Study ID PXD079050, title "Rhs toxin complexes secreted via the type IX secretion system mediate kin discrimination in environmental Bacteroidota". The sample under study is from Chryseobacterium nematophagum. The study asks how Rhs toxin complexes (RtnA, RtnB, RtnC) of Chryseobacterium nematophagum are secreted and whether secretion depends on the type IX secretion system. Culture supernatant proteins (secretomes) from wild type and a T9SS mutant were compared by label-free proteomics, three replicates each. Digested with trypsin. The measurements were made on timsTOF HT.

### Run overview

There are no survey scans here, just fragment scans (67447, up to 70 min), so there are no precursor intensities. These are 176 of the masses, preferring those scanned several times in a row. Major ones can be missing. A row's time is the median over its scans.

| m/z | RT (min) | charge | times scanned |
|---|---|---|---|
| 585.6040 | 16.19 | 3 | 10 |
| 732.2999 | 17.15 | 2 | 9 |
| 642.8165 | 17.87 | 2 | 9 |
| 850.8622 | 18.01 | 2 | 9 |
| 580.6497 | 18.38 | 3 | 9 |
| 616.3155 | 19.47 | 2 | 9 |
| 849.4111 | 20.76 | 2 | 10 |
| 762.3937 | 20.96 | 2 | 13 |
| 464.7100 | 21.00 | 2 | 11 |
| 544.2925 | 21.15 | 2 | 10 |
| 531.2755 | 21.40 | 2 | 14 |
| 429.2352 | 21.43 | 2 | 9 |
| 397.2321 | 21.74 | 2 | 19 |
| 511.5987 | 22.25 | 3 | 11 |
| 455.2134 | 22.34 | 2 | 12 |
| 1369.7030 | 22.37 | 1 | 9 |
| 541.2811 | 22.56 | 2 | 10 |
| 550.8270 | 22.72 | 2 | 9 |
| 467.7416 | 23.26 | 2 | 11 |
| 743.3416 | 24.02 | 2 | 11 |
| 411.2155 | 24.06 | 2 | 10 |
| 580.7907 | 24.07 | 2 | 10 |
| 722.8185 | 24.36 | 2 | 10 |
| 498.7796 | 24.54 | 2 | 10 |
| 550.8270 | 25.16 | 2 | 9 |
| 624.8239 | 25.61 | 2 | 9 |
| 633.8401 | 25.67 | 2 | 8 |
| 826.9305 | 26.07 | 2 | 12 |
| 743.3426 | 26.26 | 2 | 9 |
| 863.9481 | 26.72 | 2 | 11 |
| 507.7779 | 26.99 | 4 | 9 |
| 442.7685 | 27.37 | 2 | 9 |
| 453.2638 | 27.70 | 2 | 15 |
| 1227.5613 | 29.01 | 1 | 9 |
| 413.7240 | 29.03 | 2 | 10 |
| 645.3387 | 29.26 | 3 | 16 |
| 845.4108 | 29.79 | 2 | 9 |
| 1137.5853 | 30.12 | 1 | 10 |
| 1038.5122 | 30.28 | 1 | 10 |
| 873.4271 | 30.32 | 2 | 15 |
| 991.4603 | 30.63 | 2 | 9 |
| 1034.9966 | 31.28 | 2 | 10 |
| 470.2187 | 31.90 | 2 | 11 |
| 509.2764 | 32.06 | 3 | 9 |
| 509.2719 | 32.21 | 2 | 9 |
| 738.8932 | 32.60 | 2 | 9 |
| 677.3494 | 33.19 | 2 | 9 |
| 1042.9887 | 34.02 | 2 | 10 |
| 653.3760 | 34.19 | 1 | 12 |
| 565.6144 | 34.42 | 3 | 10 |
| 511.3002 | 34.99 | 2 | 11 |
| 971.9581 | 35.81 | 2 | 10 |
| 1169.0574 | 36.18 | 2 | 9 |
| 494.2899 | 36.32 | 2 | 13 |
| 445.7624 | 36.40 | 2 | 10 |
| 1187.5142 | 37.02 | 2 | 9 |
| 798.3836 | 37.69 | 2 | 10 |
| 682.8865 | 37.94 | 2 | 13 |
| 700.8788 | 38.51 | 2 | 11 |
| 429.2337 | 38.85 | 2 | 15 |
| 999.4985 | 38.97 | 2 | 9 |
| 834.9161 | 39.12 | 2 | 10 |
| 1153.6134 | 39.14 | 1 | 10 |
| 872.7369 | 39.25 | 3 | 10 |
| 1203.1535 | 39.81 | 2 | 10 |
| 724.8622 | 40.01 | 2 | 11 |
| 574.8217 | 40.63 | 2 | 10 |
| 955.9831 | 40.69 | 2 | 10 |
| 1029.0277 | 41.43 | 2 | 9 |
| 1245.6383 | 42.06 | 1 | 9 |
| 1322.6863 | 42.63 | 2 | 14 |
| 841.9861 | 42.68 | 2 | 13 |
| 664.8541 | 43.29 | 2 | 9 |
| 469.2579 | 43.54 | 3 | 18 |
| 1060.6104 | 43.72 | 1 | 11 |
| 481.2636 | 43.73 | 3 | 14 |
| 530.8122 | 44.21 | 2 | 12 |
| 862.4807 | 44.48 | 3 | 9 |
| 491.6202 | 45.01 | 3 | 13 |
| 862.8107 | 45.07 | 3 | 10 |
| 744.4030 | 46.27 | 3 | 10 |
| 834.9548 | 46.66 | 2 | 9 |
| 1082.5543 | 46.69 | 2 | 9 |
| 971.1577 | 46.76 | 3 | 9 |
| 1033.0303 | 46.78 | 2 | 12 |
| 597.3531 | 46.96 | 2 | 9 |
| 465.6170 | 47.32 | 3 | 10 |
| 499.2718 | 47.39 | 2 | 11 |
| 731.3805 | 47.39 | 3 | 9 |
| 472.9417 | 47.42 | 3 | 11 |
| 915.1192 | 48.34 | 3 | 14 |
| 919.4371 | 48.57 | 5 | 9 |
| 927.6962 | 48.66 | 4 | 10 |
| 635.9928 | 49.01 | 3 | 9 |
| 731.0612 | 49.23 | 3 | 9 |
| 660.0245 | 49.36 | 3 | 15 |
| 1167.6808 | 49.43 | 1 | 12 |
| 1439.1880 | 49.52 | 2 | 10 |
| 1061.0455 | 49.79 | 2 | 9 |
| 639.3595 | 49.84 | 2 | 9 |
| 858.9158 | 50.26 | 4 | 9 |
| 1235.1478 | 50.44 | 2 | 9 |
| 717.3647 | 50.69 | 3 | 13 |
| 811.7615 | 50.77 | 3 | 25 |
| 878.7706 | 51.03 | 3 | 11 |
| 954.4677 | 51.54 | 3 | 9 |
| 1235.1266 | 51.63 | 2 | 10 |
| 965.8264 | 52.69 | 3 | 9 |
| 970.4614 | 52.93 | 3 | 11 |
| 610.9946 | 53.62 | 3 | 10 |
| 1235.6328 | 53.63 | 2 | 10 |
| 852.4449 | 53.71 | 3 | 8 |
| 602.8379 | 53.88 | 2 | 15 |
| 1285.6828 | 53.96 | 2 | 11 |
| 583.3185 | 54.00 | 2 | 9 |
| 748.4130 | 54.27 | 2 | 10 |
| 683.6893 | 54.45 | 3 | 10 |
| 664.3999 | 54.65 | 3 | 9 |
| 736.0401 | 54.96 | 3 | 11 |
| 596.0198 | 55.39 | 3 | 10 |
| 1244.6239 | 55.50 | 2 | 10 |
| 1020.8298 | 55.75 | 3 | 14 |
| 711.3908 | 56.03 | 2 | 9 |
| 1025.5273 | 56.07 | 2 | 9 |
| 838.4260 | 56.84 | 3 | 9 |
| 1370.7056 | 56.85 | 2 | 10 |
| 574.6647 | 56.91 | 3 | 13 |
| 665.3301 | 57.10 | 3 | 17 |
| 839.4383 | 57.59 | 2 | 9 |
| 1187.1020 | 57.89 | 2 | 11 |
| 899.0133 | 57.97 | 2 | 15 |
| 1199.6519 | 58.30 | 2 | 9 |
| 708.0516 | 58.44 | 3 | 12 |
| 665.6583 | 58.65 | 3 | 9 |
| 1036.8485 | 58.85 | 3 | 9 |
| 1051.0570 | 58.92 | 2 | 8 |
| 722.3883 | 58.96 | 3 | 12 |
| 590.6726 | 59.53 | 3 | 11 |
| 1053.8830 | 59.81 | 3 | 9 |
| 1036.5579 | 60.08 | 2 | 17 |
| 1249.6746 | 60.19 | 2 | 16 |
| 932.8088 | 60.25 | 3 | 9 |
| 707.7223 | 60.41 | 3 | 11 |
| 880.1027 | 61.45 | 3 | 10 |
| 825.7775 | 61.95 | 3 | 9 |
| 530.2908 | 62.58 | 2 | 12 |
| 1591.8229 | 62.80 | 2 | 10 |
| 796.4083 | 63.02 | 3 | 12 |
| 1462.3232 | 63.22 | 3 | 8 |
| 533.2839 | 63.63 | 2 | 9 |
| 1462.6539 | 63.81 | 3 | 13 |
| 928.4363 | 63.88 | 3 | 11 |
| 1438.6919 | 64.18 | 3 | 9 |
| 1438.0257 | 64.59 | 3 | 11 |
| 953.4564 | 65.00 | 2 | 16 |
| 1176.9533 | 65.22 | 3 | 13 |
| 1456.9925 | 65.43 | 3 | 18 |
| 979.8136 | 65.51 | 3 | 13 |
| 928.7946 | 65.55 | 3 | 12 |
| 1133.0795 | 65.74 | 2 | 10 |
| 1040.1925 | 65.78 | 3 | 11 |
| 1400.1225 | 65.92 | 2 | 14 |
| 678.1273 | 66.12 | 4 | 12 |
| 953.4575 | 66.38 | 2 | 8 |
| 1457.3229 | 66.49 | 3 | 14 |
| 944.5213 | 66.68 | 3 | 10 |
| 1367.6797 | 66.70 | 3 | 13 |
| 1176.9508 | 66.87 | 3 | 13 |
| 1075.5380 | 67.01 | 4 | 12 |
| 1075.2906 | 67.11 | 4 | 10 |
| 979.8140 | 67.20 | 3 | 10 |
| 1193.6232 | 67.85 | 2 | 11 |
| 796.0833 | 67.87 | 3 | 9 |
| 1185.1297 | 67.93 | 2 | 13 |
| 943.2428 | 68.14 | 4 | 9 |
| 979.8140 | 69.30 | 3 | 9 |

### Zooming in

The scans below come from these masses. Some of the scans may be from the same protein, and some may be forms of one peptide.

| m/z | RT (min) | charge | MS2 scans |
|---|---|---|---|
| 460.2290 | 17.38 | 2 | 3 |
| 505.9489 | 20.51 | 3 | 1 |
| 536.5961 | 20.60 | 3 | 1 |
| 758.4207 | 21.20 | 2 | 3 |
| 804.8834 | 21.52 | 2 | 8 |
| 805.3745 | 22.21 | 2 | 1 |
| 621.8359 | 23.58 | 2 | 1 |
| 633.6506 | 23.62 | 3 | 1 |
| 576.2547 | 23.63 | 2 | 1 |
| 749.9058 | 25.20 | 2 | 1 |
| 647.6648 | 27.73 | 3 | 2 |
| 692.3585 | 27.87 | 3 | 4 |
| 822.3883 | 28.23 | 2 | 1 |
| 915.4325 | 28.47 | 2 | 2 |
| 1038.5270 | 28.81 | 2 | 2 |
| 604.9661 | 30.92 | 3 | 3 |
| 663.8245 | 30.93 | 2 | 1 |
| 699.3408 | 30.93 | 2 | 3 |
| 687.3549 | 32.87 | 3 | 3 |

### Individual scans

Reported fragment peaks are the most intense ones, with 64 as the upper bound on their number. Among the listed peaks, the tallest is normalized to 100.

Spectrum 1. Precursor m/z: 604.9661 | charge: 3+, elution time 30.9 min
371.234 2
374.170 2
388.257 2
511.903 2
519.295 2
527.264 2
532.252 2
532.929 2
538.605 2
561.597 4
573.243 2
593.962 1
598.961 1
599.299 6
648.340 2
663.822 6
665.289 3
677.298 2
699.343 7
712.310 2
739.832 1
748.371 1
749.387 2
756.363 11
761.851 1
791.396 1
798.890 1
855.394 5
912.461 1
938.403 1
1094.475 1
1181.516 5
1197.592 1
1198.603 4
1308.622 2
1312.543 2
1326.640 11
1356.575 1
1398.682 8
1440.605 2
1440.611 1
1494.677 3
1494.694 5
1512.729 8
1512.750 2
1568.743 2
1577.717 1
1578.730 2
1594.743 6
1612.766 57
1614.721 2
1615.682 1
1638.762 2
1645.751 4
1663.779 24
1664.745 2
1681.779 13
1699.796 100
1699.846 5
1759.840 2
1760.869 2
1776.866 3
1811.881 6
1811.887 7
Explained peaks: y(3) 388.257, y(4) 519.295, y(5) 648.340, y(6) 749.387, y(7) 912.461, y(9) 1197.592, y(9)²⁺ 599.299, y(10) 1326.640, y(10)²⁺ 663.822, y(11)²⁺ 699.343, y(12)²⁺ 756.363, y(13) 1612.766, y(14) 1699.796, y(3)-NH3 371.234, y(10)-H2O 1308.622, y(12)-NH3 1494.694, y(13)-H2O 1594.743, y(14)-H2O 1681.779, parent-H2O³⁺ 598.961, int STNA 374.170
Best match: ISTNAEERYTEMQLK
Estimated confidence: near certain, 99%
Source protein: Uncharacterized protein (D1632_15940, A0A3M7LA08)

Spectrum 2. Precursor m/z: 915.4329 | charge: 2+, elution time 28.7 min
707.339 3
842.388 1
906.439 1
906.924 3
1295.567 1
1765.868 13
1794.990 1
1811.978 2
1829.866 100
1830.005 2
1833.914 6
Explained peaks: y(11)²⁺ 707.339, b(11) 1295.567, b(14)²⁺ 842.388, parent-H2O²⁺ 906.439, parent-NH3²⁺ 906.924, parent 1829.866
Best match: ISTN[+0.9840]AEERYTEM[+15.9949]QLK
Estimated confidence: toss-up, 55%
Source protein: Uncharacterized protein (D1632_15940, A0A3M7LA08), if the peptide is right

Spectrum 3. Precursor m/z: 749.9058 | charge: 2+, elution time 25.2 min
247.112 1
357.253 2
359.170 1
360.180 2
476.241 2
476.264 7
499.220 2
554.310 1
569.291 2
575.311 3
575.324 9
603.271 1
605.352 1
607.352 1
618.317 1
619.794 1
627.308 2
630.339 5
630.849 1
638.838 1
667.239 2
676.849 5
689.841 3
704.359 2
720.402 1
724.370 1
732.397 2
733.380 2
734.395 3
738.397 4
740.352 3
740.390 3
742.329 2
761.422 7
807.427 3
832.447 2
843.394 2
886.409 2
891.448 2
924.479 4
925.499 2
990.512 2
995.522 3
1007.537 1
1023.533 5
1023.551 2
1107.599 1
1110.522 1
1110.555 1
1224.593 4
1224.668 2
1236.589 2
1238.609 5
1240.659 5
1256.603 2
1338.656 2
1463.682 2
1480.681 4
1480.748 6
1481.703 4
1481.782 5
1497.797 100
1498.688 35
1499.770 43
Explained peaks: y(5) 575.311, y(7) 761.422, y(9) 1023.551, y(11)²⁺ 630.339, b(4) 476.264, b(5) 575.324, b(6) 738.397, b(8) 924.479, b(12)²⁺ 676.849, b(7)-H2O 807.427, b(9)-H2O 1007.537, b(10)-NH3 1107.599
Best match: [-17.0265]-QKHVVYSVTVNNK
Estimated confidence: near certain, 99%
Source protein: Uncharacterized protein (D1632_15940, A0A3M7LA08)

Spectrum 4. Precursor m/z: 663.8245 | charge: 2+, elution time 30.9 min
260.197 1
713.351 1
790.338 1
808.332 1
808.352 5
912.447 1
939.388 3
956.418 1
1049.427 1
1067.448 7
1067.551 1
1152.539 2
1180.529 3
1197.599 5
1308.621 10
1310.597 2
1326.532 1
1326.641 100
Explained peaks: y(2) 260.197, y(7) 912.447, y(9) 1197.599, b(6) 808.352, b(7) 939.388, b(8) 1067.448, b(9) 1180.529, b(6)-H2O 790.338, b(8)-H2O 1049.427, a(9) 1152.539, parent 1326.641
Best match: EERYTEMQLK
Estimated confidence: near certain, 99%
Source protein: Uncharacterized protein (D1632_15940, A0A3M7LA08)

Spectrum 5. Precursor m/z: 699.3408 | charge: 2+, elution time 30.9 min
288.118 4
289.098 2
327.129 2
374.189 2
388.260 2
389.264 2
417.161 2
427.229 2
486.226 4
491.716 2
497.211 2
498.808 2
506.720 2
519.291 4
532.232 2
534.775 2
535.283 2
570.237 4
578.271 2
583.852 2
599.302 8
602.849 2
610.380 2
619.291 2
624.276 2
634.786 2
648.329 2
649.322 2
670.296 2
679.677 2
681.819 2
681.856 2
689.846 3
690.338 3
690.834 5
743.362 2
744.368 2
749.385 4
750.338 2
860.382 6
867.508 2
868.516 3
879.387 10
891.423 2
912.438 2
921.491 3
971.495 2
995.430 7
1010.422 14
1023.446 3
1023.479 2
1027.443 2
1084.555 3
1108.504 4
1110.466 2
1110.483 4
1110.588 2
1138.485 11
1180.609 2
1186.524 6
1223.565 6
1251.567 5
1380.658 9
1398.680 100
Against scan 4, this peptide measures about 71.03 Da heavier. Shared peaks include that scan's y(7). Shifted by that mass: that scan's b(6) to 879.387 (b(7) here), b(7) to 1010.422 (b(8) here), b(8) to 1138.485 (b(9) here), b(9) to 1251.567 (b(10) here).
Explained peaks: y(3) 388.260, y(4) 519.291, y(5) 648.329, y(6) 749.385, y(7) 912.438, y(8)²⁺ 534.775, y(9)²⁺ 599.302, b(4) 486.226, b(6) 750.338, b(7) 879.387, b(8) 1010.422, b(9) 1138.485, b(10) 1251.567, b(8)-NH3²⁺ 497.211, a(9) 1110.483, a(10) 1223.565, parent-H2O²⁺ 690.338, parent-NH3²⁺ 690.834
Best match: AEERYTEMQLK
Estimated confidence: near certain, 99%
Source protein: Uncharacterized protein (D1632_15940, A0A3M7LA08)

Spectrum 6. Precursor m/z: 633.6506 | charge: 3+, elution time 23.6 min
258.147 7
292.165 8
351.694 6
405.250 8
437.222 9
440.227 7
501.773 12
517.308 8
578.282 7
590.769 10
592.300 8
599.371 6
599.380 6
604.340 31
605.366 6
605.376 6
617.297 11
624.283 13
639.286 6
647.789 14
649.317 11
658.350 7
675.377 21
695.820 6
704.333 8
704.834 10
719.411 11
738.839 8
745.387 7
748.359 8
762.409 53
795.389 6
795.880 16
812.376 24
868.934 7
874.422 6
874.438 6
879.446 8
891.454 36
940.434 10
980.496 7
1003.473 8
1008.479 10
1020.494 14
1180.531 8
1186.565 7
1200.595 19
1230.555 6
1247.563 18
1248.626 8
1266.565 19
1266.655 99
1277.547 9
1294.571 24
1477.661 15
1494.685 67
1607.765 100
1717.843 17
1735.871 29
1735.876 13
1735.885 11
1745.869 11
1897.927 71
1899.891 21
Explained peaks: y(4) 517.308, y(5) 604.340, y(6) 675.377, y(7) 762.409, y(8) 891.454, y(9) 1020.494, y(10) 1180.531, y(10)²⁺ 590.769, y(11) 1294.571, y(11)²⁺ 647.789, y(12)²⁺ 704.333, y(13) 1494.685, y(14) 1607.765, y(15) 1735.871, b(2) 292.165, b(3) 405.250, b(5) 605.366, b(6) 719.411, b(7) 879.446, b(7)²⁺ 440.227, b(8) 1008.479, y(2)-NH3 258.147, y(6)-NH3 658.350, y(7)-NH3 745.387, y(8)-NH3 874.422, y(8)-H2O²⁺ 437.222, y(9)-NH3 1003.473, y(11)-NH3 1277.547, y(12)-NH3²⁺ 695.820, y(13)-NH3 1477.661, y(13)-H2O²⁺ 738.839, y(14)-H2O²⁺ 795.389, y(14)-NH3²⁺ 795.880, y(15)-H2O 1717.843, b(6)-NH3²⁺ 351.694, b(11)-H2O²⁺ 639.286, y(12)²⁺ M+1 704.834
Best match: YKISLNC[+57.0215]EESASNKQK
Estimated confidence: near certain, 99%
Source protein: Uncharacterized protein (D1632_15940, A0A3M7LA08)

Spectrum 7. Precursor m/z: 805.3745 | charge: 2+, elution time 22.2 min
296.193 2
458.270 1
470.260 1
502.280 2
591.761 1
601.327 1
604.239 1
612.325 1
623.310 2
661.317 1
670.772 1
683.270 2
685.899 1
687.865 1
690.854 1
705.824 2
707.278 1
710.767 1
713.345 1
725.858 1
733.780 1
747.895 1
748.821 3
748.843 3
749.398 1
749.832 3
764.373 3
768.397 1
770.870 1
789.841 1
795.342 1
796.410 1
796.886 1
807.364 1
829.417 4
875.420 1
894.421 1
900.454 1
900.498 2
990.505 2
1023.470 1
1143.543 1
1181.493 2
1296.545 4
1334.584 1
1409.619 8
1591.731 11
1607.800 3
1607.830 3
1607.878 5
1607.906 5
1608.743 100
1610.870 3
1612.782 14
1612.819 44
Explained peaks: y(7) 764.373, y(10)²⁺ 591.761, y(11) 1296.545, y(12) 1409.619, y(13)²⁺ 748.821, b(12) 1334.584, y(8)-H2O 875.420, b(3)-H2O 296.193
Best match: ISLNC[+57.0215]EESASN[+0.9840]KQ[+0.9840]K
Estimated confidence: likely, 65%
Competing matches: ISLN[+0.9840]C[+57.0215]EESASNKQ[+0.9840]K (long shot, 5%)
Same sequence; the site is what is uncertain.
Source protein: Uncharacterized protein (D1632_15940, A0A3M7LA08), if the peptide is right

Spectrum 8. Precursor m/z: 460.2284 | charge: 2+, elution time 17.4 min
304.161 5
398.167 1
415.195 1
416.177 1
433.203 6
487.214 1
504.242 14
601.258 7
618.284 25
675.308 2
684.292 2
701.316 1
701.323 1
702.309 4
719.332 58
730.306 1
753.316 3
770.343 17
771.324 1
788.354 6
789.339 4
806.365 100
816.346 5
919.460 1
Against scan 1, this peptide measures about 893.43 Da lighter. Moved by the same mass: that scan's y(9) to 304.161 (y(2) here), y(10) to 433.203 (y(3) here), y(13) to 719.332 (y(6) here), y(14) to 806.365 (y(7) here).
Explained peaks: y(2) 304.161, y(3) 433.203, y(4) 504.242, y(5) 618.284, y(6) 719.332, y(7) 806.365, y(3)-H2O 415.195, y(3)-NH3 416.177, y(4)-NH3 487.214, y(5)-NH3 601.258, y(6)-H2O 701.323, y(6)-NH3 702.309, y(7)-H2O 788.354, y(7)-NH3 789.339
Best match: ISTNAEER
Estimated confidence: near certain, 99%
Source protein: Uncharacterized protein (D1632_15940, A0A3M7LA08)

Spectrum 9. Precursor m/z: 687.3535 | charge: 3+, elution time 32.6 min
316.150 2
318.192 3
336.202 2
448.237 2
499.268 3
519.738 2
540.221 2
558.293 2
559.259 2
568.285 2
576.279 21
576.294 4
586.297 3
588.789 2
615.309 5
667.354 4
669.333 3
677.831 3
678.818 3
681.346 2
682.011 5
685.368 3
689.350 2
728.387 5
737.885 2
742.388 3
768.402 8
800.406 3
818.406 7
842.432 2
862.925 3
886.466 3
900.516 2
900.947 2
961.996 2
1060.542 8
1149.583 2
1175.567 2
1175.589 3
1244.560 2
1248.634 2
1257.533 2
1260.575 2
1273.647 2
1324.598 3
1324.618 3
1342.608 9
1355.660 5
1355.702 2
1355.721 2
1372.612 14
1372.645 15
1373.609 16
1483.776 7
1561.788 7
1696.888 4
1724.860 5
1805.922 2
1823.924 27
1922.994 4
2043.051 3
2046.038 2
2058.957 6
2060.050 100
Explained peaks: y(5) 576.279, y(7) 818.406, y(9) 1060.542, y(10) 1175.567, y(13)²⁺ 737.885, y(14) 1561.788, y(15) 1724.860, y(15)²⁺ 862.925, y(16) 1823.924, y(17) 1922.994, y(17)²⁺ 961.996, b(3) 336.202, b(4) 499.268, b(5) 586.297, b(6) 685.368, y(5)-NH3 559.259, y(7)-H2O 800.406, y(16)-H2O 1805.922, b(3)-H2O 318.192, b(5)-H2O 568.285, b(6)-H2O 667.354, b(7)-H2O 768.402, b(12)-NH3²⁺ 677.831, parent-H2O³⁺ 681.346, parent 2060.050, int TVN[+0.9840] 316.150
Best match: HVVYSVTVN[+0.9840]NKEIPNMSK
Estimated confidence: very likely, 95%
Source protein: Uncharacterized protein (D1632_15940, A0A3M7LA08)

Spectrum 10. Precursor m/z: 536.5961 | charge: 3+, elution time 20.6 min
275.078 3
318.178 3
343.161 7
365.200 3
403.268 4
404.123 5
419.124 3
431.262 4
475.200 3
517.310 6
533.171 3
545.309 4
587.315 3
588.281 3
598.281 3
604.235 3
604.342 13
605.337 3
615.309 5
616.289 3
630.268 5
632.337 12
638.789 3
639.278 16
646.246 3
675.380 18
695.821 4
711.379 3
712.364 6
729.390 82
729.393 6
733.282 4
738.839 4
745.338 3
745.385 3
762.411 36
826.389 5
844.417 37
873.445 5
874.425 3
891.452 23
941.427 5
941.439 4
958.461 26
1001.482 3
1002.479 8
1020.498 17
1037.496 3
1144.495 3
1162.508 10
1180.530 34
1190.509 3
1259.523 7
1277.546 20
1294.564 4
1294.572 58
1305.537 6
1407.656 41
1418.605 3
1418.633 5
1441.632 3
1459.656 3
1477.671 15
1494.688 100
Relative to scan 6, this peptide measures about 291.16 Da lighter. Shared peaks include that scan's y(5), y(6), y(7), y(8), y(9), y(10), y(11) and y(13). Shifted by that mass: scan 6's b(7) to 588.281 (b(5) here).
Explained peaks: y(3) 403.268, y(4) 517.310, y(5) 604.342, y(6) 675.380, y(7) 762.411, y(8) 891.452, y(9) 1020.498, y(10) 1180.530, y(11) 1294.572, y(12) 1407.656, y(13) 1494.688, b(5) 588.281, y(5)-NH3 587.315, y(7)-NH3 745.385, y(8)-H2O 873.445, y(8)-NH3 874.425, y(9)-H2O 1002.479, y(10)-H2O 1162.508, y(11)-NH3 1277.546, y(11)-H2O²⁺ 638.789, y(11)-NH3²⁺ 639.278, y(12)-NH3²⁺ 695.821, y(13)-NH3 1477.671, y(13)-H2O²⁺ 738.839, int NC[+57.0215]E 404.123, int C[+57.0215]EE 419.124, int SLNC[+57.0215] 475.200, int NC[+57.0215]EE 533.171
Best match: ISLNC[+57.0215]EESASNKQK
Estimated confidence: near certain, 99%
Source protein: Uncharacterized protein (D1632_15940, A0A3M7LA08)
Another precursor seems to contribute: INDPSNLNGK, charge 2, m/z 536.27; its peaks: y(3) 318.178, b(3) 343.161, y(4) 431.262, y(5) 545.309, y(6) 632.337, y(7) 729.390, y(8) 844.417, y(9) 958.461

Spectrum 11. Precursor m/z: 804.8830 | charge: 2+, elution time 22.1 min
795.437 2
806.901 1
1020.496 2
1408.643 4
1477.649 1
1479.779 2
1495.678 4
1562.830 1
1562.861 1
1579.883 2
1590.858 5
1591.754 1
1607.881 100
Explained peaks: y(9) 1020.496, y(12) 1408.643, y(13) 1495.678, y(13)-H2O 1477.649
Best match: ISLN[+0.9840]C[+57.0215]EESASNKQK
Estimated confidence: toss-up, 50%
Source protein: Uncharacterized protein (D1632_15940, A0A3M7LA08), if the peptide is right

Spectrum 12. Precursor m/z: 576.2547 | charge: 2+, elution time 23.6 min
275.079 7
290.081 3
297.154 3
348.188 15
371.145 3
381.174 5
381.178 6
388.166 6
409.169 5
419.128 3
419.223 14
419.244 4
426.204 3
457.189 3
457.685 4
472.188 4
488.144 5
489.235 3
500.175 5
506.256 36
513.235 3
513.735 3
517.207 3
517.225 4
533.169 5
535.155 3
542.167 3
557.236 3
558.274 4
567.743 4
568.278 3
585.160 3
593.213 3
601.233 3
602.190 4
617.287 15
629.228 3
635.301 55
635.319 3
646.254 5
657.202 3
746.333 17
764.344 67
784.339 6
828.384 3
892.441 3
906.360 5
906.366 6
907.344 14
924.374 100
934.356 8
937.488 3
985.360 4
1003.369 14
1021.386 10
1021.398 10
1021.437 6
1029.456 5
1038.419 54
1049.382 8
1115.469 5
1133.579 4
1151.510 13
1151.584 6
Explained peaks: y(3) 348.188, y(4) 419.223, y(5) 506.256, y(6) 635.301, y(7) 764.344, y(8) 924.374, y(9) 1038.419, b(3) 388.166, b(4) 517.207, b(5) 646.254, y(5)-NH3 489.235, y(6)-H2O 617.287, y(7)-H2O 746.333, y(8)-H2O 906.360, y(8)-NH3 907.344, y(9)-NH3 1021.386, b(5)-NH3 629.228, parent-NH3²⁺ 567.743, parent 1151.510, int NC[+57.0215] 275.079, int C[+57.0215]E 290.081, int NC[+57.0215]EE 533.169
Best match: LNC[+57.0215]EESASNK
Estimated confidence: near certain, 99%
Source protein: Uncharacterized protein (D1632_15940, A0A3M7LA08)

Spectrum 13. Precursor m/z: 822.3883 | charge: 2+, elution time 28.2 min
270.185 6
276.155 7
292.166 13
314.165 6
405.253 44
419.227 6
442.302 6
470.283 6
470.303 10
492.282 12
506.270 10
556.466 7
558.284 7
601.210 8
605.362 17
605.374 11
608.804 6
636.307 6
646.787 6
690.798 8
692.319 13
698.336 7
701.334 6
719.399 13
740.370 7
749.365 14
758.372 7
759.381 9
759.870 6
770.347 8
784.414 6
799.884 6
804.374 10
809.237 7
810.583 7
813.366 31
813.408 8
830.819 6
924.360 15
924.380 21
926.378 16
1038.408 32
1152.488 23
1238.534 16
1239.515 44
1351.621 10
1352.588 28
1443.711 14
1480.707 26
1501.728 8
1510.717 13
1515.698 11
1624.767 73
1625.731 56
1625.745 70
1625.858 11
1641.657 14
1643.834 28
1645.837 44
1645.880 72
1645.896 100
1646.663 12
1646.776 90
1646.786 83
Explained peaks: y(4) 419.227, y(8) 924.380, y(9) 1038.408, y(11) 1238.534, y(12) 1351.621, y(13)²⁺ 740.370, b(2) 292.166, b(3) 405.253, b(4) 492.282, b(5) 605.362, b(6) 719.399, parent-NH3²⁺ 813.366
Best match: YKISLNC[+57.0215]EESASNK picked at isotope +1
Estimated confidence: likely, 70%
Competing matches: YKISLN[+0.9840]C[+57.0215]EESASNK (long shot, 15%)
Either deamidation, or the instrument picked a heavier isotope.
Source protein: Uncharacterized protein (D1632_15940, A0A3M7LA08)

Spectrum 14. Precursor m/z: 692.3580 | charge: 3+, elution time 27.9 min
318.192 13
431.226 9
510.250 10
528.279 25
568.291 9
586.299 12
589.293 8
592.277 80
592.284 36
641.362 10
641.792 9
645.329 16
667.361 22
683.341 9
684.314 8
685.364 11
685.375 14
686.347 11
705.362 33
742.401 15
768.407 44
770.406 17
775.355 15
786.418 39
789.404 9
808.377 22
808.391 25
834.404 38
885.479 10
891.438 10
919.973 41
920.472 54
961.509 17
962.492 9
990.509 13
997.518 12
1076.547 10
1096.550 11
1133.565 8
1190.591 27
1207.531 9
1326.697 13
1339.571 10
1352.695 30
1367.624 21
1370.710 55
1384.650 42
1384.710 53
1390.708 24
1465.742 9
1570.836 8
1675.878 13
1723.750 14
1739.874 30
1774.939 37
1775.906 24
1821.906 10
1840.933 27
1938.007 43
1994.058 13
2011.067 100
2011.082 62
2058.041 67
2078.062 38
Compared with scan 9, this peptide measures about 15.01 Da heavier. Shared peaks include that scan's b(5) and b(6). Shifted by that mass: that scan's y(10) to 1190.591, y(15) to 1739.874, y(17) to 1938.007.
Explained peaks: y(5) 592.277, y(6) 705.362, y(7) 834.404, y(8) 962.492, y(9) 1076.547, y(10) 1190.591, y(11)²⁺ 645.329, y(12) 1390.708, y(15) 1739.874, y(16)²⁺ 919.973, y(17) 1938.007, b(5) 586.299, b(6) 685.364, b(7) 786.418, b(8) 885.479, b(12) 1370.710, b(13)²⁺ 742.401, y(4)-CH4SO 431.226, y(5)-CH4SO 528.279, y(6)-CH4SO 641.362, y(7)-CH4SO 770.406, y(12)-CH4SO 1326.697, y(15)-CH4SO 1675.878, y(16)-CH4SO 1774.939, y(16)-NH3 1821.906, b(3)-H2O 318.192, b(5)-H2O 568.291, b(6)-H2O 667.361, b(7)-H2O 768.407, b(10)-NH3 1096.550, b(12)-H2O 1352.695, parent-H2O³⁺ 686.347, y(16)²⁺ M+1 920.472
Best match: HVVYSVTVNNKEIPNM[+15.9949]SK
Estimated confidence: near certain, 99%
Source protein: Uncharacterized protein (D1632_15940, A0A3M7LA08)

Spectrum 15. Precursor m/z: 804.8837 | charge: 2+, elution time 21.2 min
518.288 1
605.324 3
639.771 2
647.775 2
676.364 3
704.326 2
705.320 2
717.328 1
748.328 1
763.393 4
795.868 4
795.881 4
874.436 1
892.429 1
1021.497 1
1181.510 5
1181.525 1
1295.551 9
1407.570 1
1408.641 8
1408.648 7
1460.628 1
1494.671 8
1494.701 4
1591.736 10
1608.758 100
Compared with scan 10, the neutral mass is about 0.99 Da heavier. Shifted by that mass: scan 10's y(4) to 518.288, y(5) to 605.324, y(6) to 676.364, y(7) to 763.393, y(8) to 892.429.
Explained peaks: y(4) 518.288, y(5) 605.324, y(6) 676.364, y(7) 763.393, y(8) 892.429, y(9) 1021.497, y(10) 1181.510, y(11) 1295.551, y(12) 1408.641, y(13)²⁺ 748.328, b(6) 717.328, y(8)-H2O 874.436, y(11)-NH3²⁺ 639.771, parent-H2O²⁺ 795.881, parent 1608.758
Best match: ISLNC[+57.0215]EESASNKQ[+0.9840]K
Estimated confidence: toss-up, 60%
Competing matches: ISLNC[+57.0215]EESASN[+0.9840]KQK (long shot, 35%)
Same sequence; the site is what is uncertain.
Source protein: Uncharacterized protein (D1632_15940, A0A3M7LA08)

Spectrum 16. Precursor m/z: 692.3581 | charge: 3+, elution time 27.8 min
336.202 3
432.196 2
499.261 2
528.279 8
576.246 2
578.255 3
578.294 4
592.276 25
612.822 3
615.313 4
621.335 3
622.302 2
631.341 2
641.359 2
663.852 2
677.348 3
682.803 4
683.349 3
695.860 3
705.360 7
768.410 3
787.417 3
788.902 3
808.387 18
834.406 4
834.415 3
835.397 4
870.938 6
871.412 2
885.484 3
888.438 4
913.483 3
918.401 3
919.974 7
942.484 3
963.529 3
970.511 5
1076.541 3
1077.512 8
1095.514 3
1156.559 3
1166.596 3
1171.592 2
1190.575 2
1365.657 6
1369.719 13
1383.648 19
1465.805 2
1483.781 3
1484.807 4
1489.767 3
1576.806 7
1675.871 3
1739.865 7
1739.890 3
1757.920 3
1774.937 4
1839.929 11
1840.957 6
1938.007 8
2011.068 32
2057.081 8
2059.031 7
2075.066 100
The same precursor as scan 14 and at about the same time. Shared peaks include scan 14's y(5), y(6), y(7), y(9), y(10), y(15), y(16)²⁺ and y(17).
Explained peaks: y(5) 592.276, y(6) 705.360, y(7) 834.406, y(9) 1076.541, y(10) 1190.575, y(12)²⁺ 695.860, y(13) 1489.767, y(14) 1576.806, y(14)²⁺ 788.902, y(15) 1739.865, y(16)²⁺ 919.974, y(17) 1938.007, b(3) 336.202, b(4) 499.261, b(8) 885.484, b(11)²⁺ 621.335, b(13) 1483.781, y(5)-CH4SO 528.279, y(6)-CH4SO 641.359, y(12)-CH4SO²⁺ 663.852, y(15)-CH4SO 1675.871, y(16)-CH4SO 1774.937, b(7)-H2O 768.410, b(11)-NH3²⁺ 612.822, b(12)-NH3²⁺ 677.348, b(13)-H2O 1465.805, parent 2075.066
Best match: HVVYSVTVNNKEIPNM[+15.9949]SK
Estimated confidence: near certain, 99%
Source protein: Uncharacterized protein (D1632_15940, A0A3M7LA08)

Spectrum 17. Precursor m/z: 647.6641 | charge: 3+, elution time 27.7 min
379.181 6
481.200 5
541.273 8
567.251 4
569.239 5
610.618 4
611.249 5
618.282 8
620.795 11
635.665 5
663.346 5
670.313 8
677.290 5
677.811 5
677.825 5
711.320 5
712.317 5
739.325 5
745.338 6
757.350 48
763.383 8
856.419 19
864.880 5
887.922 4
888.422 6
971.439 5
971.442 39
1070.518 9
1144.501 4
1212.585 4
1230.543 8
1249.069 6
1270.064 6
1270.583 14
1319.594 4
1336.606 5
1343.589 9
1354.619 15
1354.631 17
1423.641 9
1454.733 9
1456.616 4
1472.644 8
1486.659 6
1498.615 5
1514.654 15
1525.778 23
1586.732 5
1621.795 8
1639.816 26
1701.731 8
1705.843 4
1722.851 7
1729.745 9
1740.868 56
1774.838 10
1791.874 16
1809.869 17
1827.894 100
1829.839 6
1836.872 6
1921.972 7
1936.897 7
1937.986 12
Compared with scan 1, this peptide measures about 128.09 Da heavier. Shifted by that mass, divided by the ion's charge: that scan's y(9)²⁺ to 663.346 (y(10)²⁺ here), y(10) to 1454.733 (y(11) here), y(11)²⁺ to 763.383 (y(12)²⁺ here), y(13) to 1740.868 (y(14) here), y(14) to 1827.894 (y(15) here).
Explained peaks: y(10)²⁺ 663.346, y(11) 1454.733, y(12) 1525.778, y(12)²⁺ 763.383, y(13) 1639.816, y(14) 1740.868, y(15) 1827.894, b(7) 745.338, y(13)-H2O 1621.795, y(14)-H2O 1722.851, y(15)-H2O 1809.869
Best match: ISTNAEERYTEMQLKK
Estimated confidence: very likely, 90%
Source protein: Uncharacterized protein (D1632_15940, A0A3M7LA08)

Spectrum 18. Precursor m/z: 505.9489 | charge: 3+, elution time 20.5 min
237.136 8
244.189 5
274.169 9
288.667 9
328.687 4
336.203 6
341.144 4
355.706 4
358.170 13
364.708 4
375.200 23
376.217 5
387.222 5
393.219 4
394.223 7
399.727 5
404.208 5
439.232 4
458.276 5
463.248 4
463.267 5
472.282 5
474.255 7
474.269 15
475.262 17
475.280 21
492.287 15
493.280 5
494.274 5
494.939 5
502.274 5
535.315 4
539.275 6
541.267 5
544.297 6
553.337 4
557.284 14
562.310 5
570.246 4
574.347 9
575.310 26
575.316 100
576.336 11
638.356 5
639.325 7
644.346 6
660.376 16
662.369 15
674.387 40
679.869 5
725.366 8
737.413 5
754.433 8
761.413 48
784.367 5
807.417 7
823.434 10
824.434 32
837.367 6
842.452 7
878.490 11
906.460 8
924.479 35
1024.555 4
Compared with scan 3, the neutral mass is about 17.03 Da heavier. Shared peaks include scan 3's y(5) and y(7). Moved by the same mass: scan 3's b(4) to 493.280.
Explained peaks: y(3) 375.200, y(4) 474.269, y(5) 575.316, y(6) 674.387, y(7) 761.413, y(8) 924.479, b(3) 394.223, b(4) 493.280, b(7) 842.452, y(3)-NH3 358.170, y(6)-H2O²⁺ 328.687, y(8)-H2O 906.460, b(4)-H2O 475.280, b(5)-H2O 574.347, b(6)-H2O 737.413, b(7)-H2O 824.434, b(9)-H2O 1024.555, b(10)-H2O²⁺ 562.310, int HV 237.136, int HVV 336.203, int SVTV 387.222
Best match: QKHVVYSVTVNNK
Estimated confidence: near certain, 99%
Source protein: Uncharacterized protein (D1632_15940, A0A3M7LA08)

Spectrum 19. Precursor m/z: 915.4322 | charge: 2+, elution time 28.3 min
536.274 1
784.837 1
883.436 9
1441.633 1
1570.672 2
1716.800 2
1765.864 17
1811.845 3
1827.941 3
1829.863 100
Explained peaks: y(4) 536.274, y(14) 1716.800, b(12) 1441.633, b(13) 1570.672, b(8)-H2O 883.436, parent 1829.863
Best match: ISTNAEERYTEM[+15.9949]Q[+0.9840]LK
Estimated confidence: very likely, 85%
Source protein: Uncharacterized protein (D1632_15940, A0A3M7LA08)

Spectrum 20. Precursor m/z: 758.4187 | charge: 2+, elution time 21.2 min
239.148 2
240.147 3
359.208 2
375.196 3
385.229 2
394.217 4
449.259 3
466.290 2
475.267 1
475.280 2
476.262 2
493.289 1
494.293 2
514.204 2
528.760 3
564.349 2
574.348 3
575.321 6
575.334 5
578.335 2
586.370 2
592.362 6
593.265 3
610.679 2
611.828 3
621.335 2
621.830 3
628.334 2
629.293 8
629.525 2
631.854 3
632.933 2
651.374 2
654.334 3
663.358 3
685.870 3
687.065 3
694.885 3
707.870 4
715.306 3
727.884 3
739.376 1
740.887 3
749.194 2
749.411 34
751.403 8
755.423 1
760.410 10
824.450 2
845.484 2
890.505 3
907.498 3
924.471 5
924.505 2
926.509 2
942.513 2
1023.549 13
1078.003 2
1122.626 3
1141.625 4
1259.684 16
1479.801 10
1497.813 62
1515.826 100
The same neutral mass as scan 18, at another charge. Recurring here: that scan's b(3), b(4), y(3), y(5) and y(8).
Explained peaks: y(3) 375.196, y(5) 575.321, y(8) 924.471, y(9) 1023.549, y(10) 1122.626, y(11) 1259.684, b(3) 394.217, b(4) 493.289, b(5) 592.362, b(6) 755.423, b(10) 1141.625, b(11)²⁺ 628.334, y(11)-H2O²⁺ 621.335, y(11)-NH3²⁺ 621.830, y(12)-NH3²⁺ 685.870, b(2)-H2O 239.148, b(4)-H2O 475.280, b(4)-NH3 476.262, b(5)-H2O 574.348, b(5)-NH3 575.334, b(7)-H2O 824.450, b(8)-NH3 924.505, parent-H2O²⁺ 749.411, parent 1515.826
Best match: QKHVVYSVTVNNK
Estimated confidence: near certain, 99%
Source protein: Uncharacterized protein (D1632_15940, A0A3M7LA08)

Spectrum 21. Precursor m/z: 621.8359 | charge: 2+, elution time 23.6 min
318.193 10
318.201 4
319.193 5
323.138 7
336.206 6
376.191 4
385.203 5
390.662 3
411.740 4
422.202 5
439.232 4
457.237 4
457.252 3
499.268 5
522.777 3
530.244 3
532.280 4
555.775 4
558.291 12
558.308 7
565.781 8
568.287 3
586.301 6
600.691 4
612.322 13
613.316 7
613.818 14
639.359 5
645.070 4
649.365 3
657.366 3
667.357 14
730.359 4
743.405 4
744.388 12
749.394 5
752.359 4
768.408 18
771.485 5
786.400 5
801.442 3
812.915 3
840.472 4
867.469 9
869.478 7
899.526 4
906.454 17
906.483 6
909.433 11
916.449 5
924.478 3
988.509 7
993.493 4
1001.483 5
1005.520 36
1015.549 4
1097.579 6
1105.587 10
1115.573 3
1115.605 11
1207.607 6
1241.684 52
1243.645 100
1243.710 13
Explained peaks: y(4) 457.237, y(5) 558.291, y(6) 657.366, y(7) 744.388, y(10) 1105.587, b(3) 336.206, b(4) 499.268, b(5) 586.301, b(7) 786.400, y(4)-H2O 439.232, y(6)-H2O 639.359, y(9)-H2O 988.509, b(3)-H2O 318.193, b(5)-H2O 568.287, b(6)-H2O 667.357, b(7)-H2O 768.408, b(8)-H2O 867.469, a(5) 558.308, parent-NH3²⁺ 613.316
Best match: HVVYSVTVN[-17.0265]NK
Estimated confidence: long shot, 20%
Competing matches: HVVYSVTVNN[-17.0265]K (long shot, 20%)
Same sequence; the site is what is uncertain.
Source protein: Uncharacterized protein (D1632_15940, A0A3M7LA08), if the peptide is right

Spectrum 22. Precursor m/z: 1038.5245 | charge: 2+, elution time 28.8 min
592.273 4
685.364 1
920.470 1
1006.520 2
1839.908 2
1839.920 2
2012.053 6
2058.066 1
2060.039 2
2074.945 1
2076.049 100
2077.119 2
Explained peaks: y(5) 592.273, y(16) 1839.920, y(16)²⁺ 920.470, b(6) 685.364, parent-CH4SO²⁺ 1006.520, parent 2076.049
Best match: HVVYSVTVNN[+0.9840]KEIPNM[+15.9949]SK
Estimated confidence: long shot, 30%
Competing matches: HVVYSVTVN[+0.9840]NKEIPNM[+15.9949]SK (long shot, 25%)
Same sequence; the site is what is uncertain.
Source protein: Uncharacterized protein (D1632_15940, A0A3M7LA08), if the peptide is right

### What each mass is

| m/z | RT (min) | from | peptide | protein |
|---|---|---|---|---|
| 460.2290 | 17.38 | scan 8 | ISTNAEER | Uncharacterized protein (A0A3M7LA08) |
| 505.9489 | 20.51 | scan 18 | QKHVVYSVTVNNK | Uncharacterized protein (A0A3M7LA08) |
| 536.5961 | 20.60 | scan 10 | ISLNC[+57.0215]EESASNKQK | Uncharacterized protein (A0A3M7LA08) |
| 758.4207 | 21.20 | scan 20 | QKHVVYSVTVNNK | Uncharacterized protein (A0A3M7LA08) |
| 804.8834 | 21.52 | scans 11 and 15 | ISLNC[+57.0215]EESASNKQ[+0.9840]K (site uncertain) | Uncharacterized protein (A0A3M7LA08) |
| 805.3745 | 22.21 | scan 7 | ISLNC[+57.0215]EESASN[+0.9840]KQ[+0.9840]K (uncertain) | Uncharacterized protein (A0A3M7LA08), if the peptide is right |
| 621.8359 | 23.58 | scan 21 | HVVYSVTVN[-17.0265]NK (only a guess) | Uncharacterized protein (A0A3M7LA08), if the peptide is right |
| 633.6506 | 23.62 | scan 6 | YKISLNC[+57.0215]EESASNKQK | Uncharacterized protein (A0A3M7LA08) |
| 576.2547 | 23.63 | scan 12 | LNC[+57.0215]EESASNK | Uncharacterized protein (A0A3M7LA08) |
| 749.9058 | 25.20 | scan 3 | [-17.0265]-QKHVVYSVTVNNK | Uncharacterized protein (A0A3M7LA08) |
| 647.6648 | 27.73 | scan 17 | ISTNAEERYTEMQLKK | Uncharacterized protein (A0A3M7LA08) |
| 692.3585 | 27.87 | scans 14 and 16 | HVVYSVTVNNKEIPNM[+15.9949]SK | Uncharacterized protein (A0A3M7LA08) |
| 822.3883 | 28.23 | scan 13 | YKISLNC[+57.0215]EESASNK picked at isotope +1 (uncertain) | Uncharacterized protein (A0A3M7LA08) |
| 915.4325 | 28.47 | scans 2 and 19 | ISTNAEERYTEM[+15.9949]Q[+0.9840]LK | Uncharacterized protein (A0A3M7LA08) |
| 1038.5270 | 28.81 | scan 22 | HVVYSVTVNN[+0.9840]KEIPNM[+15.9949]SK (only a guess) | Uncharacterized protein (A0A3M7LA08), if the peptide is right |
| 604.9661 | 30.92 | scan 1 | ISTNAEERYTEMQLK | Uncharacterized protein (A0A3M7LA08) |
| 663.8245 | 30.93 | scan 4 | EERYTEMQLK | Uncharacterized protein (A0A3M7LA08) |
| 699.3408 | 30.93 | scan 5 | AEERYTEMQLK | Uncharacterized protein (A0A3M7LA08) |
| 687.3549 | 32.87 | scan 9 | HVVYSVTVN[+0.9840]NKEIPNMSK | Uncharacterized protein (A0A3M7LA08) |

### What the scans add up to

- Scans 1, 3, 4, 5, 6, 8, 9, 10, 12, 13, 14, 15, 16, 17, 18, 19 and 20: 11 peptides of Uncharacterized protein (D1632_15940, A0A3M7LA08). These scans cover residues 82-131 of its 161 residues. Scans 2, 7, 11, 21 and 22 may belong here too.